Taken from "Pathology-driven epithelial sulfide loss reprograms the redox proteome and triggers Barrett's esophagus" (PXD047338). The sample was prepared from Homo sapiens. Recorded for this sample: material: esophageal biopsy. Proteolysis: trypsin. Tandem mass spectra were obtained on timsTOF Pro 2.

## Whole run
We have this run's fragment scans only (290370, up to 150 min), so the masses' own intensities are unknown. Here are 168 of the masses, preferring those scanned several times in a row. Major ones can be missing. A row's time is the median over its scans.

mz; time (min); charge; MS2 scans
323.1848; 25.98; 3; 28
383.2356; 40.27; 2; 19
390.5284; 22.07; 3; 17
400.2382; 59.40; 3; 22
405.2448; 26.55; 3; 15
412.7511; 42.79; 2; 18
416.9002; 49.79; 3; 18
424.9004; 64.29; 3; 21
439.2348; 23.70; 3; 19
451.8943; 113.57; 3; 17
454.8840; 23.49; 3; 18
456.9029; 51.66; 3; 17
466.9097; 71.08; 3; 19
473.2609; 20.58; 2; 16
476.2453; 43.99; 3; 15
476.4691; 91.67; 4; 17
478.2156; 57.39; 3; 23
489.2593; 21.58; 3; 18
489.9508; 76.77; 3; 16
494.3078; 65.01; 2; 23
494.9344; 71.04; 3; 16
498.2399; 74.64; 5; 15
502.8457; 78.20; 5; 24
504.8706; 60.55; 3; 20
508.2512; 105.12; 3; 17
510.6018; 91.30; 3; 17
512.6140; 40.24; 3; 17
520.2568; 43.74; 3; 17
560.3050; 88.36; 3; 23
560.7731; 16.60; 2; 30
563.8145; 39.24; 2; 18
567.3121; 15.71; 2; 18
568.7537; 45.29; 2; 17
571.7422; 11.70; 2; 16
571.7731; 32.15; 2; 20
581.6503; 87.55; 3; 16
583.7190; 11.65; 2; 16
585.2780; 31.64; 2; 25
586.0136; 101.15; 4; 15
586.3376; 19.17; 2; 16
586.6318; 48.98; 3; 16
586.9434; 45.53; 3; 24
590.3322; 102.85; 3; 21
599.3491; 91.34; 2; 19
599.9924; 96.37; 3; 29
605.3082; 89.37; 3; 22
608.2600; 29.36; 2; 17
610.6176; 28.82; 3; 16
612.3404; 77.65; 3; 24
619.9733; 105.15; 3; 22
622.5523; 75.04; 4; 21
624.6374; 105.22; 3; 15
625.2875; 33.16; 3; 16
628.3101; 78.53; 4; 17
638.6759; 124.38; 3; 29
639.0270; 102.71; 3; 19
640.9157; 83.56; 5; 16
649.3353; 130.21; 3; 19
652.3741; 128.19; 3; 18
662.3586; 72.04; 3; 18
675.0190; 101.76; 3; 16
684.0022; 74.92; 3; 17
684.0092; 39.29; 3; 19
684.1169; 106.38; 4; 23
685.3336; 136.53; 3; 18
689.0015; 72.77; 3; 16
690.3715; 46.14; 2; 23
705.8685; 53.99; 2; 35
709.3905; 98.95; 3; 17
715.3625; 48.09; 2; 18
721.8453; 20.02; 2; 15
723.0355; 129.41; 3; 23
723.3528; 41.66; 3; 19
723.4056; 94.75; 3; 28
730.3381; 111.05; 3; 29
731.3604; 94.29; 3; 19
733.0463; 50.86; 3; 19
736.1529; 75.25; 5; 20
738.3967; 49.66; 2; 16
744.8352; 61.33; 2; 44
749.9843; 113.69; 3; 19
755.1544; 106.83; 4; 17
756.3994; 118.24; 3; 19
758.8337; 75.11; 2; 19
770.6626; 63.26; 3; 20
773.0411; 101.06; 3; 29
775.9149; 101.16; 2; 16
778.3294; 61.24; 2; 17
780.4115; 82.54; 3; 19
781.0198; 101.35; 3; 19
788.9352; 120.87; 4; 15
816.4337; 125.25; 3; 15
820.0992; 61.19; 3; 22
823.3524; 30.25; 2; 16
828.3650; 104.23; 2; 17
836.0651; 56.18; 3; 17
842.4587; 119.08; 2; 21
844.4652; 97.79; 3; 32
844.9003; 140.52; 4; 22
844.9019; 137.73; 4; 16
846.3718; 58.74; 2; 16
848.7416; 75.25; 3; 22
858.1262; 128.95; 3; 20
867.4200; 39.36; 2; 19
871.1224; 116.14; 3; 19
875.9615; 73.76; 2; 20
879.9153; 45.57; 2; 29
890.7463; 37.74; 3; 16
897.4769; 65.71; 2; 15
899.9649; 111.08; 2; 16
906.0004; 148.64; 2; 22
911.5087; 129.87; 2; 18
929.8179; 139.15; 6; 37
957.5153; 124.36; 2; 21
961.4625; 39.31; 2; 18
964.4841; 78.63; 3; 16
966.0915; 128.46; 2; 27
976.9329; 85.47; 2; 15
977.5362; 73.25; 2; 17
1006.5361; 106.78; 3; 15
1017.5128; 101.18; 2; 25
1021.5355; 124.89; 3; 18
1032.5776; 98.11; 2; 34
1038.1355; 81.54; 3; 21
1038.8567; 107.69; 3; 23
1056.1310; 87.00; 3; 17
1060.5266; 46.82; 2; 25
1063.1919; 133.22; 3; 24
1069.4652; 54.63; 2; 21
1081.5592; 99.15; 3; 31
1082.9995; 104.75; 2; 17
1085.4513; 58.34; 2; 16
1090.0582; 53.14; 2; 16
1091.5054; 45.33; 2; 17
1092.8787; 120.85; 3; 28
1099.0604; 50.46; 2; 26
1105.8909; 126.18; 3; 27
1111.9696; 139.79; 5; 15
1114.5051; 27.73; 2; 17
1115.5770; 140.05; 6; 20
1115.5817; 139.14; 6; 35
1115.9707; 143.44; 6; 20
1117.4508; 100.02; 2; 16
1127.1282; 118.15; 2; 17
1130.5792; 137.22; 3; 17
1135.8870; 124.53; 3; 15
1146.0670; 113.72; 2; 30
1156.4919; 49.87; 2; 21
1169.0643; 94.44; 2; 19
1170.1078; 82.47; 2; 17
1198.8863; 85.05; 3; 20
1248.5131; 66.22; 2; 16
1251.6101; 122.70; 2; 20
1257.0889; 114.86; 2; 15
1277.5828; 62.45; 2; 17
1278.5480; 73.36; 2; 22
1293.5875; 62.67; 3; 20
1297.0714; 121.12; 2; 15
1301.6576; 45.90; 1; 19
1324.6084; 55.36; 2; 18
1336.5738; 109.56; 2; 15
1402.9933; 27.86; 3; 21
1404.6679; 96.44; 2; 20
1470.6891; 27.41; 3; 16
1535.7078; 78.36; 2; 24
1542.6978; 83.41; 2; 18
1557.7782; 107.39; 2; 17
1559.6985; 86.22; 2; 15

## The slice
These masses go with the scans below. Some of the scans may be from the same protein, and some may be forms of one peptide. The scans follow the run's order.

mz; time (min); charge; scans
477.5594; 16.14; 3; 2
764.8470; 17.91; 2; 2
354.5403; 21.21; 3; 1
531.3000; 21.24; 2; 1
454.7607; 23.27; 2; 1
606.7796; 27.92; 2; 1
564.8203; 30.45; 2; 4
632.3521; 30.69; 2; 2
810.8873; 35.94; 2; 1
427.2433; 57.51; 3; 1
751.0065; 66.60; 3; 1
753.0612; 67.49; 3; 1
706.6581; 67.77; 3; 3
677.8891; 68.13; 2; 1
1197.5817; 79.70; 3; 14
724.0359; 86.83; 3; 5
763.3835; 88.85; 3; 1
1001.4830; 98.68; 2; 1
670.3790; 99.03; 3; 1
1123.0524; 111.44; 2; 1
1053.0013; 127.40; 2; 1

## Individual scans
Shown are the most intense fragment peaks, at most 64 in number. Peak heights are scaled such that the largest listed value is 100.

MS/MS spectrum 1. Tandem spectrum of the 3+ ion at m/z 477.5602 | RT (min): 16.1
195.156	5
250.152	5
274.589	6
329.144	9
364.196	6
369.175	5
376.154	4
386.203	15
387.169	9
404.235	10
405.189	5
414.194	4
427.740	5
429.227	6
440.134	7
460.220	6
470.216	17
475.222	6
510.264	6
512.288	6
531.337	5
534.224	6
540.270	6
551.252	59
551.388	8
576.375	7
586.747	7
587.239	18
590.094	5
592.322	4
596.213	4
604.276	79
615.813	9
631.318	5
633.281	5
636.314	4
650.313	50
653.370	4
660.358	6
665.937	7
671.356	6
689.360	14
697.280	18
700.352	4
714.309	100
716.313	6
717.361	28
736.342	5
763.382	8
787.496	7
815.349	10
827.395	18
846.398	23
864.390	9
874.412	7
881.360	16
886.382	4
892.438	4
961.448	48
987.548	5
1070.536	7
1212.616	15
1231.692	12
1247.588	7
Suggested sequence: KM(+15.99)AQELYM(+15.99)EQK (0.90)
Fragment matches:
329.14  int(AQE)
386.20  y3-H2O
405.19  y6-H2O^2
414.19  y6^2
470.22  y7-NH3^2
534.22  y4-NH3
551.25  y4
587.24  b5-NH3
604.28  b5
650.31  y5-CH4SO
689.36  a6
697.28  y5-NH3
714.31  y5
717.36  b6
827.40  y6
892.44  y7-CH4SO

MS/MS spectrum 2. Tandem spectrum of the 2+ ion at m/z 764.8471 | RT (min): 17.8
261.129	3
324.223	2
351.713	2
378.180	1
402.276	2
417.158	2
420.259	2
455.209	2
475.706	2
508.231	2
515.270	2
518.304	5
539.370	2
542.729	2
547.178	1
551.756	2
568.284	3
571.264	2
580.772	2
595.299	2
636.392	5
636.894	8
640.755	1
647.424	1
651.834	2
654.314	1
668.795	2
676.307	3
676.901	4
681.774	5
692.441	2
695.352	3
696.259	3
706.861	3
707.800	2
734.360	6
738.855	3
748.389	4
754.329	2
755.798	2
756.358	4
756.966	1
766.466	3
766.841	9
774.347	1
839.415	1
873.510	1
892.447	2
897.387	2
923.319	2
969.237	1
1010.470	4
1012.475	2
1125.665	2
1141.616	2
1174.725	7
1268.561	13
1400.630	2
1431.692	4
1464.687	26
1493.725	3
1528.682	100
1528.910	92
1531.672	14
Suggested sequence: LM(+15.99)EEIM(+31.99)SEKENK (0.40)
Fragment matches:
455.21  b4-CH4SO
734.36  y6
897.39  y7
1010.47  y8
1268.56  y10

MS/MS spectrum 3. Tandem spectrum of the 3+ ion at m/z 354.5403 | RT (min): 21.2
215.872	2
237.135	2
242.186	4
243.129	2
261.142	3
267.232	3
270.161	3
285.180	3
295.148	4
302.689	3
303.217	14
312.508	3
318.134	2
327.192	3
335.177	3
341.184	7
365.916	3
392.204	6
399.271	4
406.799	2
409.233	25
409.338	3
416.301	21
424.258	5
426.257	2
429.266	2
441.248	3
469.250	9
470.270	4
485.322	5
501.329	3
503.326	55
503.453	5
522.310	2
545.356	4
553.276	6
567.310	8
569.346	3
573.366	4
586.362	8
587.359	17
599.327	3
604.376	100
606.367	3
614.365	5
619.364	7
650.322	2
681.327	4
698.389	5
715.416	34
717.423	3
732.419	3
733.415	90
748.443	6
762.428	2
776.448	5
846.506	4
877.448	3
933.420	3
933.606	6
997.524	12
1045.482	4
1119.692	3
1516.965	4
Suggested sequence: SQLETSLKR (0.90)
Fragment matches:
242.19  int(LK)
302.69  y5^2
303.22  y2
399.27  y3-NH3
416.30  y3
485.32  y4-H2O
503.33  y4
586.36  y5-H2O
587.36  y5-NH3
604.38  y5
715.42  y6-H2O
733.42  y6
846.51  y7

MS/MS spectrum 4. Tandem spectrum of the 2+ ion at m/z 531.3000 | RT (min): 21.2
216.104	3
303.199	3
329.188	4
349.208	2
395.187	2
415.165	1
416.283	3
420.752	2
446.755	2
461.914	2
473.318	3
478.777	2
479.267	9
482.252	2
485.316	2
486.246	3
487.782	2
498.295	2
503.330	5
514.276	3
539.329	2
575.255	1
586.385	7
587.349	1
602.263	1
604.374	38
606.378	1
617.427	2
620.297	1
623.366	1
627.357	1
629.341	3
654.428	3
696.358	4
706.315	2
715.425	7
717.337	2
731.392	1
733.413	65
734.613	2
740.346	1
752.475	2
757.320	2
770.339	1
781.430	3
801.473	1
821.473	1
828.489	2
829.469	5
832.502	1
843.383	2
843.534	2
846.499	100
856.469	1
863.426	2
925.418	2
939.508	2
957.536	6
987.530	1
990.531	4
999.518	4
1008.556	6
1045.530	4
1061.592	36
Same neutral mass as scan 3, in a different charge state and at about the same time. The peaks in common include scan 3's y4, y5, y6 and y7.
Suggested sequence: SQLETSLKR (0.99)
Fragment matches:
478.78  y8-H2O^2
479.27  y8-NH3^2
485.32  y4-H2O
487.78  y8^2
503.33  y4
587.35  y5-NH3
604.37  y5
733.41  y6
828.49  y7-H2O
829.47  y7-NH3
846.50  y7
957.54  y8-NH3
1061.59  precursor

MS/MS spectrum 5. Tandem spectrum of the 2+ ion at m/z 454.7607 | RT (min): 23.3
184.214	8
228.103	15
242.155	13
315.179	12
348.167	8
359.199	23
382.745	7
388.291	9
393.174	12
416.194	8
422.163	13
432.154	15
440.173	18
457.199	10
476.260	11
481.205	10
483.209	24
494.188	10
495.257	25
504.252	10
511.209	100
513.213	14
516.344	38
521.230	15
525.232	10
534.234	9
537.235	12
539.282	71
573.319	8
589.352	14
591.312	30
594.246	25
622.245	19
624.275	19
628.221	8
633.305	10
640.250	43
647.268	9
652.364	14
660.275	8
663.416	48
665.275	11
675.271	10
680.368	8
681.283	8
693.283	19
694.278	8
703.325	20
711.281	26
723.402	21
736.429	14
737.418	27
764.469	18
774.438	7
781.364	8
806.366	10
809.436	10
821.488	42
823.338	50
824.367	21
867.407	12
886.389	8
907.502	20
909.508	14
Suggested sequence: SGTFQLKK (0.98)
Fragment matches:
388.29  y3
393.17  b4
516.34  y4
521.23  b5
663.42  y5
764.47  y6
821.49  y7

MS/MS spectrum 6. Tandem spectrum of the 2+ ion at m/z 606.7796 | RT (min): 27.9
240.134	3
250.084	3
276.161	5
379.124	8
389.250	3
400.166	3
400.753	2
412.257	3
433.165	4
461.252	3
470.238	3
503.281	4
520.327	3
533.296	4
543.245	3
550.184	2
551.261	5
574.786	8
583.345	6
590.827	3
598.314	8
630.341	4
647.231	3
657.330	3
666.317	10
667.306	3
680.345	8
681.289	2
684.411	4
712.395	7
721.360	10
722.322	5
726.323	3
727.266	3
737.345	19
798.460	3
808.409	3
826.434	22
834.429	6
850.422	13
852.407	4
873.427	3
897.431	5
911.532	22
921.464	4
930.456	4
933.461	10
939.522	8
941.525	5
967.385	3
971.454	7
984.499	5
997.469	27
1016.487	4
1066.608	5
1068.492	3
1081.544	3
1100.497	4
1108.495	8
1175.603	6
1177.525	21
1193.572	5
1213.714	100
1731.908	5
Suggested sequence: SQM(+15.99)LAM(+31.99)NIEK (0.90)
Fragment matches:
503.28  y4
574.79  precursor-CH4SO^2
666.32  y5
737.35  y6
850.42  y7
997.47  y8
1108.50  y9-NH3

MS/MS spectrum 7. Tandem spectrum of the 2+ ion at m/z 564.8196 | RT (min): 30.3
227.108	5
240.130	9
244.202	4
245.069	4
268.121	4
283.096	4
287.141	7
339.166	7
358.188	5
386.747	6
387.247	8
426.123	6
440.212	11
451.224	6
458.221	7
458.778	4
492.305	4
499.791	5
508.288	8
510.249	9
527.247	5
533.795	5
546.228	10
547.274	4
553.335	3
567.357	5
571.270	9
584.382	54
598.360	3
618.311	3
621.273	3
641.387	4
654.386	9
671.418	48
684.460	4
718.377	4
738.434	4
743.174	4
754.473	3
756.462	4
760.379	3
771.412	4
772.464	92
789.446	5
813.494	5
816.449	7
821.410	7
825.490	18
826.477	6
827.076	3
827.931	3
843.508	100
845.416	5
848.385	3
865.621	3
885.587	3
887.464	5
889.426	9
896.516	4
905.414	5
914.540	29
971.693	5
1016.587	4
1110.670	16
Suggested sequence: (+42.01)-ATAATSPALKR (0.99)
Fragment matches:
339.17  b4-H2O
440.21  b5-H2O
458.22  b5
499.79  y10-NH3^2
527.25  b6-H2O
567.36  y5-NH3
584.38  y5
654.39  y6-NH3
671.42  y6
772.46  y7
825.49  y8-H2O
826.48  y8-NH3
843.51  y8
896.52  y9-H2O
914.54  y9

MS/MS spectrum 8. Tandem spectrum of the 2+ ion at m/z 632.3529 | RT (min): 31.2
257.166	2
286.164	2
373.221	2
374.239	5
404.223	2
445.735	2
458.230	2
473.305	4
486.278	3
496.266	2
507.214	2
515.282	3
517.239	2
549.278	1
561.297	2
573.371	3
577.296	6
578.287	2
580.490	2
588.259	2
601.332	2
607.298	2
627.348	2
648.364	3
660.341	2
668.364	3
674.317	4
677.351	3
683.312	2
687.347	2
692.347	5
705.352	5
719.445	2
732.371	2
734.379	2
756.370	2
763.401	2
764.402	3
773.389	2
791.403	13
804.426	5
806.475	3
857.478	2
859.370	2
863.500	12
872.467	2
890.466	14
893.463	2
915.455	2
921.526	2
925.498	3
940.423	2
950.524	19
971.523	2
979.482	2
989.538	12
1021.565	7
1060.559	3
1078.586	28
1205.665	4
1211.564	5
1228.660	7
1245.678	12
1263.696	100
Suggested sequence: GKGASGSFVVVQK (0.99)
Fragment matches:
374.24  y3
445.74  b10^2
458.23  b6
473.31  y4
486.28  b11-H2O^2
674.32  b8-H2O
692.35  b8
719.45  y6
773.39  b9-H2O
791.40  b9
806.48  y7
863.50  y8
872.47  b10-H2O
890.47  b10
950.52  y9
971.52  b11-H2O
989.54  b11
1021.57  y10
1060.56  y11-H2O
1078.59  y11
1263.70  precursor

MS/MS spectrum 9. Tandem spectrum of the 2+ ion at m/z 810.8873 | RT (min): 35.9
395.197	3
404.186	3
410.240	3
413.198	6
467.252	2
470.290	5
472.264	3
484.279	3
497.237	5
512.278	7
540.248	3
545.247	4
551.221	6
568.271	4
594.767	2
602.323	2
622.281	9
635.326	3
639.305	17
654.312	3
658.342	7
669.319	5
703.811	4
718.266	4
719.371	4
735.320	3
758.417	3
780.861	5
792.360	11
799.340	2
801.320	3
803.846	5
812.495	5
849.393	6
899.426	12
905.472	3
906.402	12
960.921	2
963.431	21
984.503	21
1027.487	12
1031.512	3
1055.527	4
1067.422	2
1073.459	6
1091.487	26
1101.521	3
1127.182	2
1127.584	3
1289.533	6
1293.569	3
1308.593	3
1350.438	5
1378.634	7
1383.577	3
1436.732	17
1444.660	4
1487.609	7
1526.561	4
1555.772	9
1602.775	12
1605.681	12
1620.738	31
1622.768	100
Suggested sequence: LETSVQGGGGLAM(+15.99)NDR (0.99)
Fragment matches:
404.19  y3
413.20  b4-H2O
512.28  b5-H2O
551.22  y4
639.31  y13^2
658.34  b6
792.36  y7
849.39  y8
899.43  y10-CH4SO
906.40  y9
963.43  y10
1027.49  y11-CH4SO
1073.46  y11-H2O
1091.49  y11
1378.63  y14

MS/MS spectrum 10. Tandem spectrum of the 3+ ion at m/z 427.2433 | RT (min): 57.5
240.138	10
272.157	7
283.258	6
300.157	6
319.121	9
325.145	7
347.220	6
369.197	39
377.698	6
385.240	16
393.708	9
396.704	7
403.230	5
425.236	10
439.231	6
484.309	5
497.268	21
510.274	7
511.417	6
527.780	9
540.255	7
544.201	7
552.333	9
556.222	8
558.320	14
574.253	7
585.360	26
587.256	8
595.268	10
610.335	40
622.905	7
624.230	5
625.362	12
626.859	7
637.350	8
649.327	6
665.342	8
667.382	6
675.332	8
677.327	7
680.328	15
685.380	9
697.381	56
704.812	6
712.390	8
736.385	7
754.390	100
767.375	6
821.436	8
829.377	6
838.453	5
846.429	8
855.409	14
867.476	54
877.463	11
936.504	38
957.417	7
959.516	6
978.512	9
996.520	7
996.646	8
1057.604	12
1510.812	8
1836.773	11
Suggested sequence: LLGELGSLQGHR (0.99)
Fragment matches:
369.20  y3
377.70  y7^2
425.24  y8-H2O^2
610.34  y5
697.38  y6
736.39  y7-H2O
754.39  y7
867.48  y8
978.51  y9-H2O
996.52  y9

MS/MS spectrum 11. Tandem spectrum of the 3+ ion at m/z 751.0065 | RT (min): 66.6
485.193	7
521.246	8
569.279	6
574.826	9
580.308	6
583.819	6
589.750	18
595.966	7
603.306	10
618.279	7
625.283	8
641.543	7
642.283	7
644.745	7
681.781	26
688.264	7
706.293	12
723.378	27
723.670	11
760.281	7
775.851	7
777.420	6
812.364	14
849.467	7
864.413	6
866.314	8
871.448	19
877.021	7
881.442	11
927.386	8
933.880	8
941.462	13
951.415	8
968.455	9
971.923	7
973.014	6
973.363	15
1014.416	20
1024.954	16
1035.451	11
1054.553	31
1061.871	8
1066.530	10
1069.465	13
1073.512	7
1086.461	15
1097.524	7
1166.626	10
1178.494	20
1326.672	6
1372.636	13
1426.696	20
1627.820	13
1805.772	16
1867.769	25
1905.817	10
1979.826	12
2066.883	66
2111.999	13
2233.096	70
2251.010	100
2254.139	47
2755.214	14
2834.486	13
Suggested sequence: LASIDEKNW(+15.99)PSDEM(+15.99)PDFPK (0.40)
Fragment matches:
589.75  y10^2
603.31  y5
681.78  y11-H2O^2
871.45  b8
933.88  y15^2
1024.95  y17-H2O^2
1069.47  y18^2
1073.51  b9
1178.49  y10
1372.64  b12
1979.83  y16
2066.88  y17
2251.01  precursor

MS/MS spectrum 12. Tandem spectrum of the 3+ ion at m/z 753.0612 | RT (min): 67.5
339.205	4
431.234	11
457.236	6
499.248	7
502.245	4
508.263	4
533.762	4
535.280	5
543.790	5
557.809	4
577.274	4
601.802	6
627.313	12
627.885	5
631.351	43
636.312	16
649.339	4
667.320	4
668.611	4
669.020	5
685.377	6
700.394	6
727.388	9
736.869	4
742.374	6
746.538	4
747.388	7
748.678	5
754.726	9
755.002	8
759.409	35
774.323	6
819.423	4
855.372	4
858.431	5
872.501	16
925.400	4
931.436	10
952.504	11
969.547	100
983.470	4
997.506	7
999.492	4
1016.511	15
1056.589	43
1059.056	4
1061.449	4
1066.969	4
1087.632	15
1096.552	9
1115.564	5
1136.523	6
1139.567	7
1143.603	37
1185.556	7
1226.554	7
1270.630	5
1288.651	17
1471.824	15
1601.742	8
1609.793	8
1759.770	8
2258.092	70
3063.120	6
Suggested sequence: LKETIDNNSVSSPLQSLQQR (0.90)
Fragment matches:
339.21  int(PLQ)
431.23  y3
499.25  b9-H2O^2
508.26  b9^2
631.35  y5
636.31  b12-NH3^2
700.39  b6
742.37  y6-NH3
747.39  precursor-NH3^3
759.41  y6
872.50  y7
952.50  y8-NH3
969.55  y8
997.51  b9-H2O
999.49  y18-H2O^2
1056.59  y9
1096.55  b10-H2O
1143.60  y10
1270.63  b12-H2O
1288.65  b12
1609.79  b15-NH3

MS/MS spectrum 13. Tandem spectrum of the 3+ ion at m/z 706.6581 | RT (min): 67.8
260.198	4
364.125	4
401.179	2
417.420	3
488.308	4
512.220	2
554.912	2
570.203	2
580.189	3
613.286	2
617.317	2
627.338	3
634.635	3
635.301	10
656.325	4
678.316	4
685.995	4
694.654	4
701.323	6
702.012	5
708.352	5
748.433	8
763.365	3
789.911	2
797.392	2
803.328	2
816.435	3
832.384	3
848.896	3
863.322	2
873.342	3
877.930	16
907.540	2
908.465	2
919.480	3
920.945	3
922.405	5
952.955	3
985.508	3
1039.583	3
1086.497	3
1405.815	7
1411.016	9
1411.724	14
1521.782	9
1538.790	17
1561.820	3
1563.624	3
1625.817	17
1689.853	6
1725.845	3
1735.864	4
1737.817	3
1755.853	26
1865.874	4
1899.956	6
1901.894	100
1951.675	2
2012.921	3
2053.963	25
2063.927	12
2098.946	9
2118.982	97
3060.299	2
Suggested sequence: SEM(+31.99)EAQNQEYKM(+15.99)LLDIK (0.40)
Fragment matches:
260.20  y2
488.31  y4
580.19  b5
634.64  y15^3
748.43  y6
1039.58  y8
1521.78  y12-NH3
1538.79  y12
1901.89  y15
2012.92  y16-H2O

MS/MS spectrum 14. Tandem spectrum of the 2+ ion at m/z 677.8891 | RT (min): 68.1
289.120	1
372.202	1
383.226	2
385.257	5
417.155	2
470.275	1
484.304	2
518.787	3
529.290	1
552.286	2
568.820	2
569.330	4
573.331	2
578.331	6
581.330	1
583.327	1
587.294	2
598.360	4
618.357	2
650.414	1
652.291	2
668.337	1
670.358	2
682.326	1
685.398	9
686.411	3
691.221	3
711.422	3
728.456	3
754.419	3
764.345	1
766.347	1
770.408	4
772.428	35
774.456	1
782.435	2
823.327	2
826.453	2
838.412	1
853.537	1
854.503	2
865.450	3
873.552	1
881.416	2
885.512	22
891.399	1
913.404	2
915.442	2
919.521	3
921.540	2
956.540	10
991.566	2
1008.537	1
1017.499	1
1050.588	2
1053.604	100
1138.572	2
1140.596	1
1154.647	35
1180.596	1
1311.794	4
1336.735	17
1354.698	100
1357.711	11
Suggested sequence: TVTPALSSNVLPR (0.99)
Fragment matches:
383.23  int(TPAL)
385.26  y3
518.79  y10-NH3^2
568.82  y11-H2O^2
581.33  y5-NH3
598.36  y5
618.36  y12-H2O^2
685.40  y6
754.42  y7-H2O
772.43  y7
885.51  y8
956.54  y9
1053.60  y10
1154.65  y11

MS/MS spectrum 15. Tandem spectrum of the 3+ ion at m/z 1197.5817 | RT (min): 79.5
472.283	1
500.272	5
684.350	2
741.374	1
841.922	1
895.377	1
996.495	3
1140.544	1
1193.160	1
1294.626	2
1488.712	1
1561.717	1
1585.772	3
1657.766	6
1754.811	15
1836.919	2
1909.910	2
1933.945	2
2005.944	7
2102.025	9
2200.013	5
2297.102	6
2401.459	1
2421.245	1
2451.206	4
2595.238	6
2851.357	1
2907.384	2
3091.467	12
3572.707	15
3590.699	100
Suggested sequence: none found

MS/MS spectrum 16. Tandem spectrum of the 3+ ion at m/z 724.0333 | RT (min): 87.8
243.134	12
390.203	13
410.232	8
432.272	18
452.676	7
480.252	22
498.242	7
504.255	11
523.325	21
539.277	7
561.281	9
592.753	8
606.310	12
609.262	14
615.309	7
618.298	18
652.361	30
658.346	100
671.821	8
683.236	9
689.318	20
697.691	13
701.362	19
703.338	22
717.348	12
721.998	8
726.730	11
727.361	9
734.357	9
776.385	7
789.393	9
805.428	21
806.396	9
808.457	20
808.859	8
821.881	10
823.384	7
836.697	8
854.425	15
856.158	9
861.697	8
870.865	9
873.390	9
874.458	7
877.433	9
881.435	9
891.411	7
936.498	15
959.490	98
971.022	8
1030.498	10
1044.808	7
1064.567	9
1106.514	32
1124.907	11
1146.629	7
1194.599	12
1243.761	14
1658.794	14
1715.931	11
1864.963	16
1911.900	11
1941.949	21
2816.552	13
Suggested sequence: LGAPALEGVQQM(+15.99)PGFPEGSLR (0.90)
Fragment matches:
243.13  int(LE)
410.23  b5
480.25  y9^2
523.33  b6
652.36  b7
658.35  y6
805.43  y7
808.46  b9
936.50  b10
959.49  y9
1064.57  b11
1106.51  y10
1194.60  b12-NH3
1911.90  y18-NH3

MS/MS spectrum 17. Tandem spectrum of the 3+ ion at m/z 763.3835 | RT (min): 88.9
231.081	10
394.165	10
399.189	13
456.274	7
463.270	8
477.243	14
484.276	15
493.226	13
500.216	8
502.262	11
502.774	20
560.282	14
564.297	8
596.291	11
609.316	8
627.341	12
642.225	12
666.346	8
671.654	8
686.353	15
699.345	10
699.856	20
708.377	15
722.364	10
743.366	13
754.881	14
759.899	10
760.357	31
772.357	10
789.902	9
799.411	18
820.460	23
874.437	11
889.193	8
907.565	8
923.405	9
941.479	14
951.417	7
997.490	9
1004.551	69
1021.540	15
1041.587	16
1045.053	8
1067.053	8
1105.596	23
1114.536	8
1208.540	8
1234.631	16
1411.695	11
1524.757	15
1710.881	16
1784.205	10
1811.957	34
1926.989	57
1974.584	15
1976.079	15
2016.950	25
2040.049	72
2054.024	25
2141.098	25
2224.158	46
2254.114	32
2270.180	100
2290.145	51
Suggested sequence: M(+15.99)TLDTLSIYETPSM(+15.99)GLLDKK (0.99)
Fragment matches:
231.08  b2-H2O
493.23  int(SIYE)
502.77  y9^2
609.32  y11-NH3^2
699.35  y12^2
760.36  b7-H2O
799.41  y14^2
820.46  y7
1004.55  y9
1041.59  y10-CH4SO
1105.60  y10
1234.63  y11
1710.88  y15
1811.96  y16
1926.99  y17
2040.05  y18
2141.10  y19

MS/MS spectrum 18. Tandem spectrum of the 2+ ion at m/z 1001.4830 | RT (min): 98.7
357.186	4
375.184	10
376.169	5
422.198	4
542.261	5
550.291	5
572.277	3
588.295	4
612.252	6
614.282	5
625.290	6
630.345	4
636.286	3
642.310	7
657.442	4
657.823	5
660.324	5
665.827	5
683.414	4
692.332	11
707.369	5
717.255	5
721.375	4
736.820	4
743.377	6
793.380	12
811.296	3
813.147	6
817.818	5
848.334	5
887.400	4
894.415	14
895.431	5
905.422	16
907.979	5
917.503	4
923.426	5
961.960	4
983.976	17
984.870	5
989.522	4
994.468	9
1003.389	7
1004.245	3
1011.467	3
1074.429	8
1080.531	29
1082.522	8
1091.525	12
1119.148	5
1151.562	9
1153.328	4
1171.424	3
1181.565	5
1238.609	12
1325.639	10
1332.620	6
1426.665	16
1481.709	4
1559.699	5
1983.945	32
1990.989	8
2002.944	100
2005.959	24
Suggested sequence: not identified

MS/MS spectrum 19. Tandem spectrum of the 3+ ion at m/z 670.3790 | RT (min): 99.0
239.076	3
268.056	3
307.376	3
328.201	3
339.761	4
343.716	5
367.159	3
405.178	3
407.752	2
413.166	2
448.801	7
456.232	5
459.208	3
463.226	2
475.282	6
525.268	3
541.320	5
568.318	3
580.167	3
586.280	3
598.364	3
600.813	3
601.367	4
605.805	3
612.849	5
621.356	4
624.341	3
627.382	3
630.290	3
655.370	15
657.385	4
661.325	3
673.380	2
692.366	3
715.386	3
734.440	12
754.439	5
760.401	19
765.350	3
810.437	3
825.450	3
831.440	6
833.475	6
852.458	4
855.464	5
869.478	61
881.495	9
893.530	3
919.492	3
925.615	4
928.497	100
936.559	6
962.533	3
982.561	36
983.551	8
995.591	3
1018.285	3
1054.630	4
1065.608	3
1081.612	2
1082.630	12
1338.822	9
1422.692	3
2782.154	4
Suggested sequence: RILSQGVDLVPASAQLWR (0.90)
Fragment matches:
328.20  b6^2
456.23  y8-NH3^2
541.32  b10^2
598.36  b5
673.38  y5
760.40  y6
831.44  y7
852.46  b8-NH3
869.48  b8
928.50  y8
982.56  b9

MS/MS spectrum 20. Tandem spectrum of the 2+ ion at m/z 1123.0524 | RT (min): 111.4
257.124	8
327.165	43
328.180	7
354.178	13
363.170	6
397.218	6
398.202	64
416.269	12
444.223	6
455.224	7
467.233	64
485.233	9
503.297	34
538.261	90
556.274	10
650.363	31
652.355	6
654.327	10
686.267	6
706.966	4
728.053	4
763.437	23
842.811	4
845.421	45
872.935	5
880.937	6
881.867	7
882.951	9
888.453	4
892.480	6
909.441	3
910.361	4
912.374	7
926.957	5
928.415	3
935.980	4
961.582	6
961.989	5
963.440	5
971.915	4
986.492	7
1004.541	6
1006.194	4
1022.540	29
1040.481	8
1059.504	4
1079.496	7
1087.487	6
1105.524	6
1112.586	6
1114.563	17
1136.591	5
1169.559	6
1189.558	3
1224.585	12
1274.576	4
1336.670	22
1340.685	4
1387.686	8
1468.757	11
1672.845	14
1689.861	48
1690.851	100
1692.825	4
Suggested sequence: (+42.01)-AAAAASAPQQLSDEELFSQLR (0.99)
Fragment matches:
257.12  int(QQ)
327.17  b4
354.18  int(PQQ)
398.20  b5
416.27  y3
467.23  b6-H2O
485.23  b6
503.30  y4
538.26  b7-H2O
556.27  b7
650.36  y5
763.44  y6
845.42  y14^2
880.94  y15^2
892.48  y7
909.44  b10
986.49  y18-H2O^2
1022.54  b11
1114.56  precursor-NH3^2
1224.59  b13
1336.67  y11
1672.85  y14-NH3
1689.86  y14

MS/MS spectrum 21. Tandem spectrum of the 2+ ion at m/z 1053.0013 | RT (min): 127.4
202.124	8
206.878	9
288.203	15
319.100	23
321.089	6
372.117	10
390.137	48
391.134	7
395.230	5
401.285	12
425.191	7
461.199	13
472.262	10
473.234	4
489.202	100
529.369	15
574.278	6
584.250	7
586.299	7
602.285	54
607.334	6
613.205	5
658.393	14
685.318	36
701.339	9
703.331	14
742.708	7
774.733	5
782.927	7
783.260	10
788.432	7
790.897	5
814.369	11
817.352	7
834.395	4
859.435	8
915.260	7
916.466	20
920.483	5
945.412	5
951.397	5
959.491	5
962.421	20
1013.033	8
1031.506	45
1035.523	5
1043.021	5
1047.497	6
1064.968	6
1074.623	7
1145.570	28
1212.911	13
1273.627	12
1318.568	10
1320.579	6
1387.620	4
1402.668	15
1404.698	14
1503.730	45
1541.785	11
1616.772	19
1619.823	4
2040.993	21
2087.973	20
Suggested sequence: (+42.01)-M(+15.99)EAVLTEELDEEEQLLR (0.99)
Fragment matches:
288.20  y2
319.10  b2
372.12  b3-H2O
390.14  b3
401.29  y3
489.20  b4
602.29  b5
658.39  y5
685.32  b6-H2O
703.33  b6
814.37  b7-H2O
916.47  y7
1031.51  y8
1273.63  y10
1318.57  b11
1402.67  y11
1503.73  y12
1616.77  y13

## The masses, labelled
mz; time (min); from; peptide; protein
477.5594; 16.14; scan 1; KM(+15.99)AQELYM(+15.99)EQK; EIF3B
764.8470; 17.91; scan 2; LM(+15.99)EEIM(+31.99)SEKENK (only a guess); DDX5, if the peptide is right
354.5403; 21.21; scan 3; SQLETSLKR; AKR7A2 (or a close relative)
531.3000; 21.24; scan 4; SQLETSLKR; AKR7A2 (or a close relative)
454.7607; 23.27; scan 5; SGTFQLKK; HP1BP3
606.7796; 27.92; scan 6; SQM(+15.99)LAM(+31.99)NIEK; EIF3E
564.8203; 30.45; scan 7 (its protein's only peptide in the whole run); (+42.01)-ATAATSPALKR; COG1 (rests on one peptide)
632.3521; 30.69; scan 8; GKGASGSFVVVQK; HP1BP3
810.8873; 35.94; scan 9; LETSVQGGGGLAM(+15.99)NDR; LEMD3
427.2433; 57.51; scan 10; LLGELGSLQGHR; MAB21L4
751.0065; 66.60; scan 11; LASIDEKNW(+15.99)PSDEM(+15.99)PDFPK (only a guess); ARHGAP1, if the peptide is right
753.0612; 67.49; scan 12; LKETIDNNSVSSPLQSLQQR; EIF3E
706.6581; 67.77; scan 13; SEM(+31.99)EAQNQEYKM(+15.99)LLDIK (only a guess); -
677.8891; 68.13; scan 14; TVTPALSSNVLPR; LNPK
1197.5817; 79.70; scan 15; unlabelled; -
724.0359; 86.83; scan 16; LGAPALEGVQQM(+15.99)PGFPEGSLR; MAB21L4
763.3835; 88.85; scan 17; M(+15.99)TLDTLSIYETPSM(+15.99)GLLDKK; EIF3B
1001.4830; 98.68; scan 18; unlabelled; -
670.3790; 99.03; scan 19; RILSQGVDLVPASAQLWR; MAB21L4
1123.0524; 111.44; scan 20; (+42.01)-AAAAASAPQQLSDEELFSQLR; LEMD3
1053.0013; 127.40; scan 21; (+42.01)-M(+15.99)EAVLTEELDEEEQLLR; OTUD6B

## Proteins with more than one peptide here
- Scans 1 and 17: 2 peptides of Eukaryotic translation initiation factor 3 subunit B (EIF3B, P55884). These scans cover residues 441-460 and 762-772 of its 814 residues.
- Scans 5 and 8: 2 peptides of Heterochromatin protein 1-binding protein 3 (HP1BP3, Q5SSJ5). These scans cover residues 221-233 and 323-330 of its 553 residues.
- Scans 6 and 12: 2 peptides of Eukaryotic translation initiation factor 3 subunit E (EIF3E, P60228). These scans cover residues 192-211 and 415-424 of its 445 residues.
- Scans 9 and 20: 2 peptides of Inner nuclear membrane protein Man1 (LEMD3, Q9Y2U8). These scans cover residues 2-22 and 306-321 of its 911 residues.
- Scans 10, 16 and 19: 3 peptides of Protein mab-21-like 4 (MAB21L4, Q08AI8). These scans cover residues 209-247 and 257-268 of its 447 residues.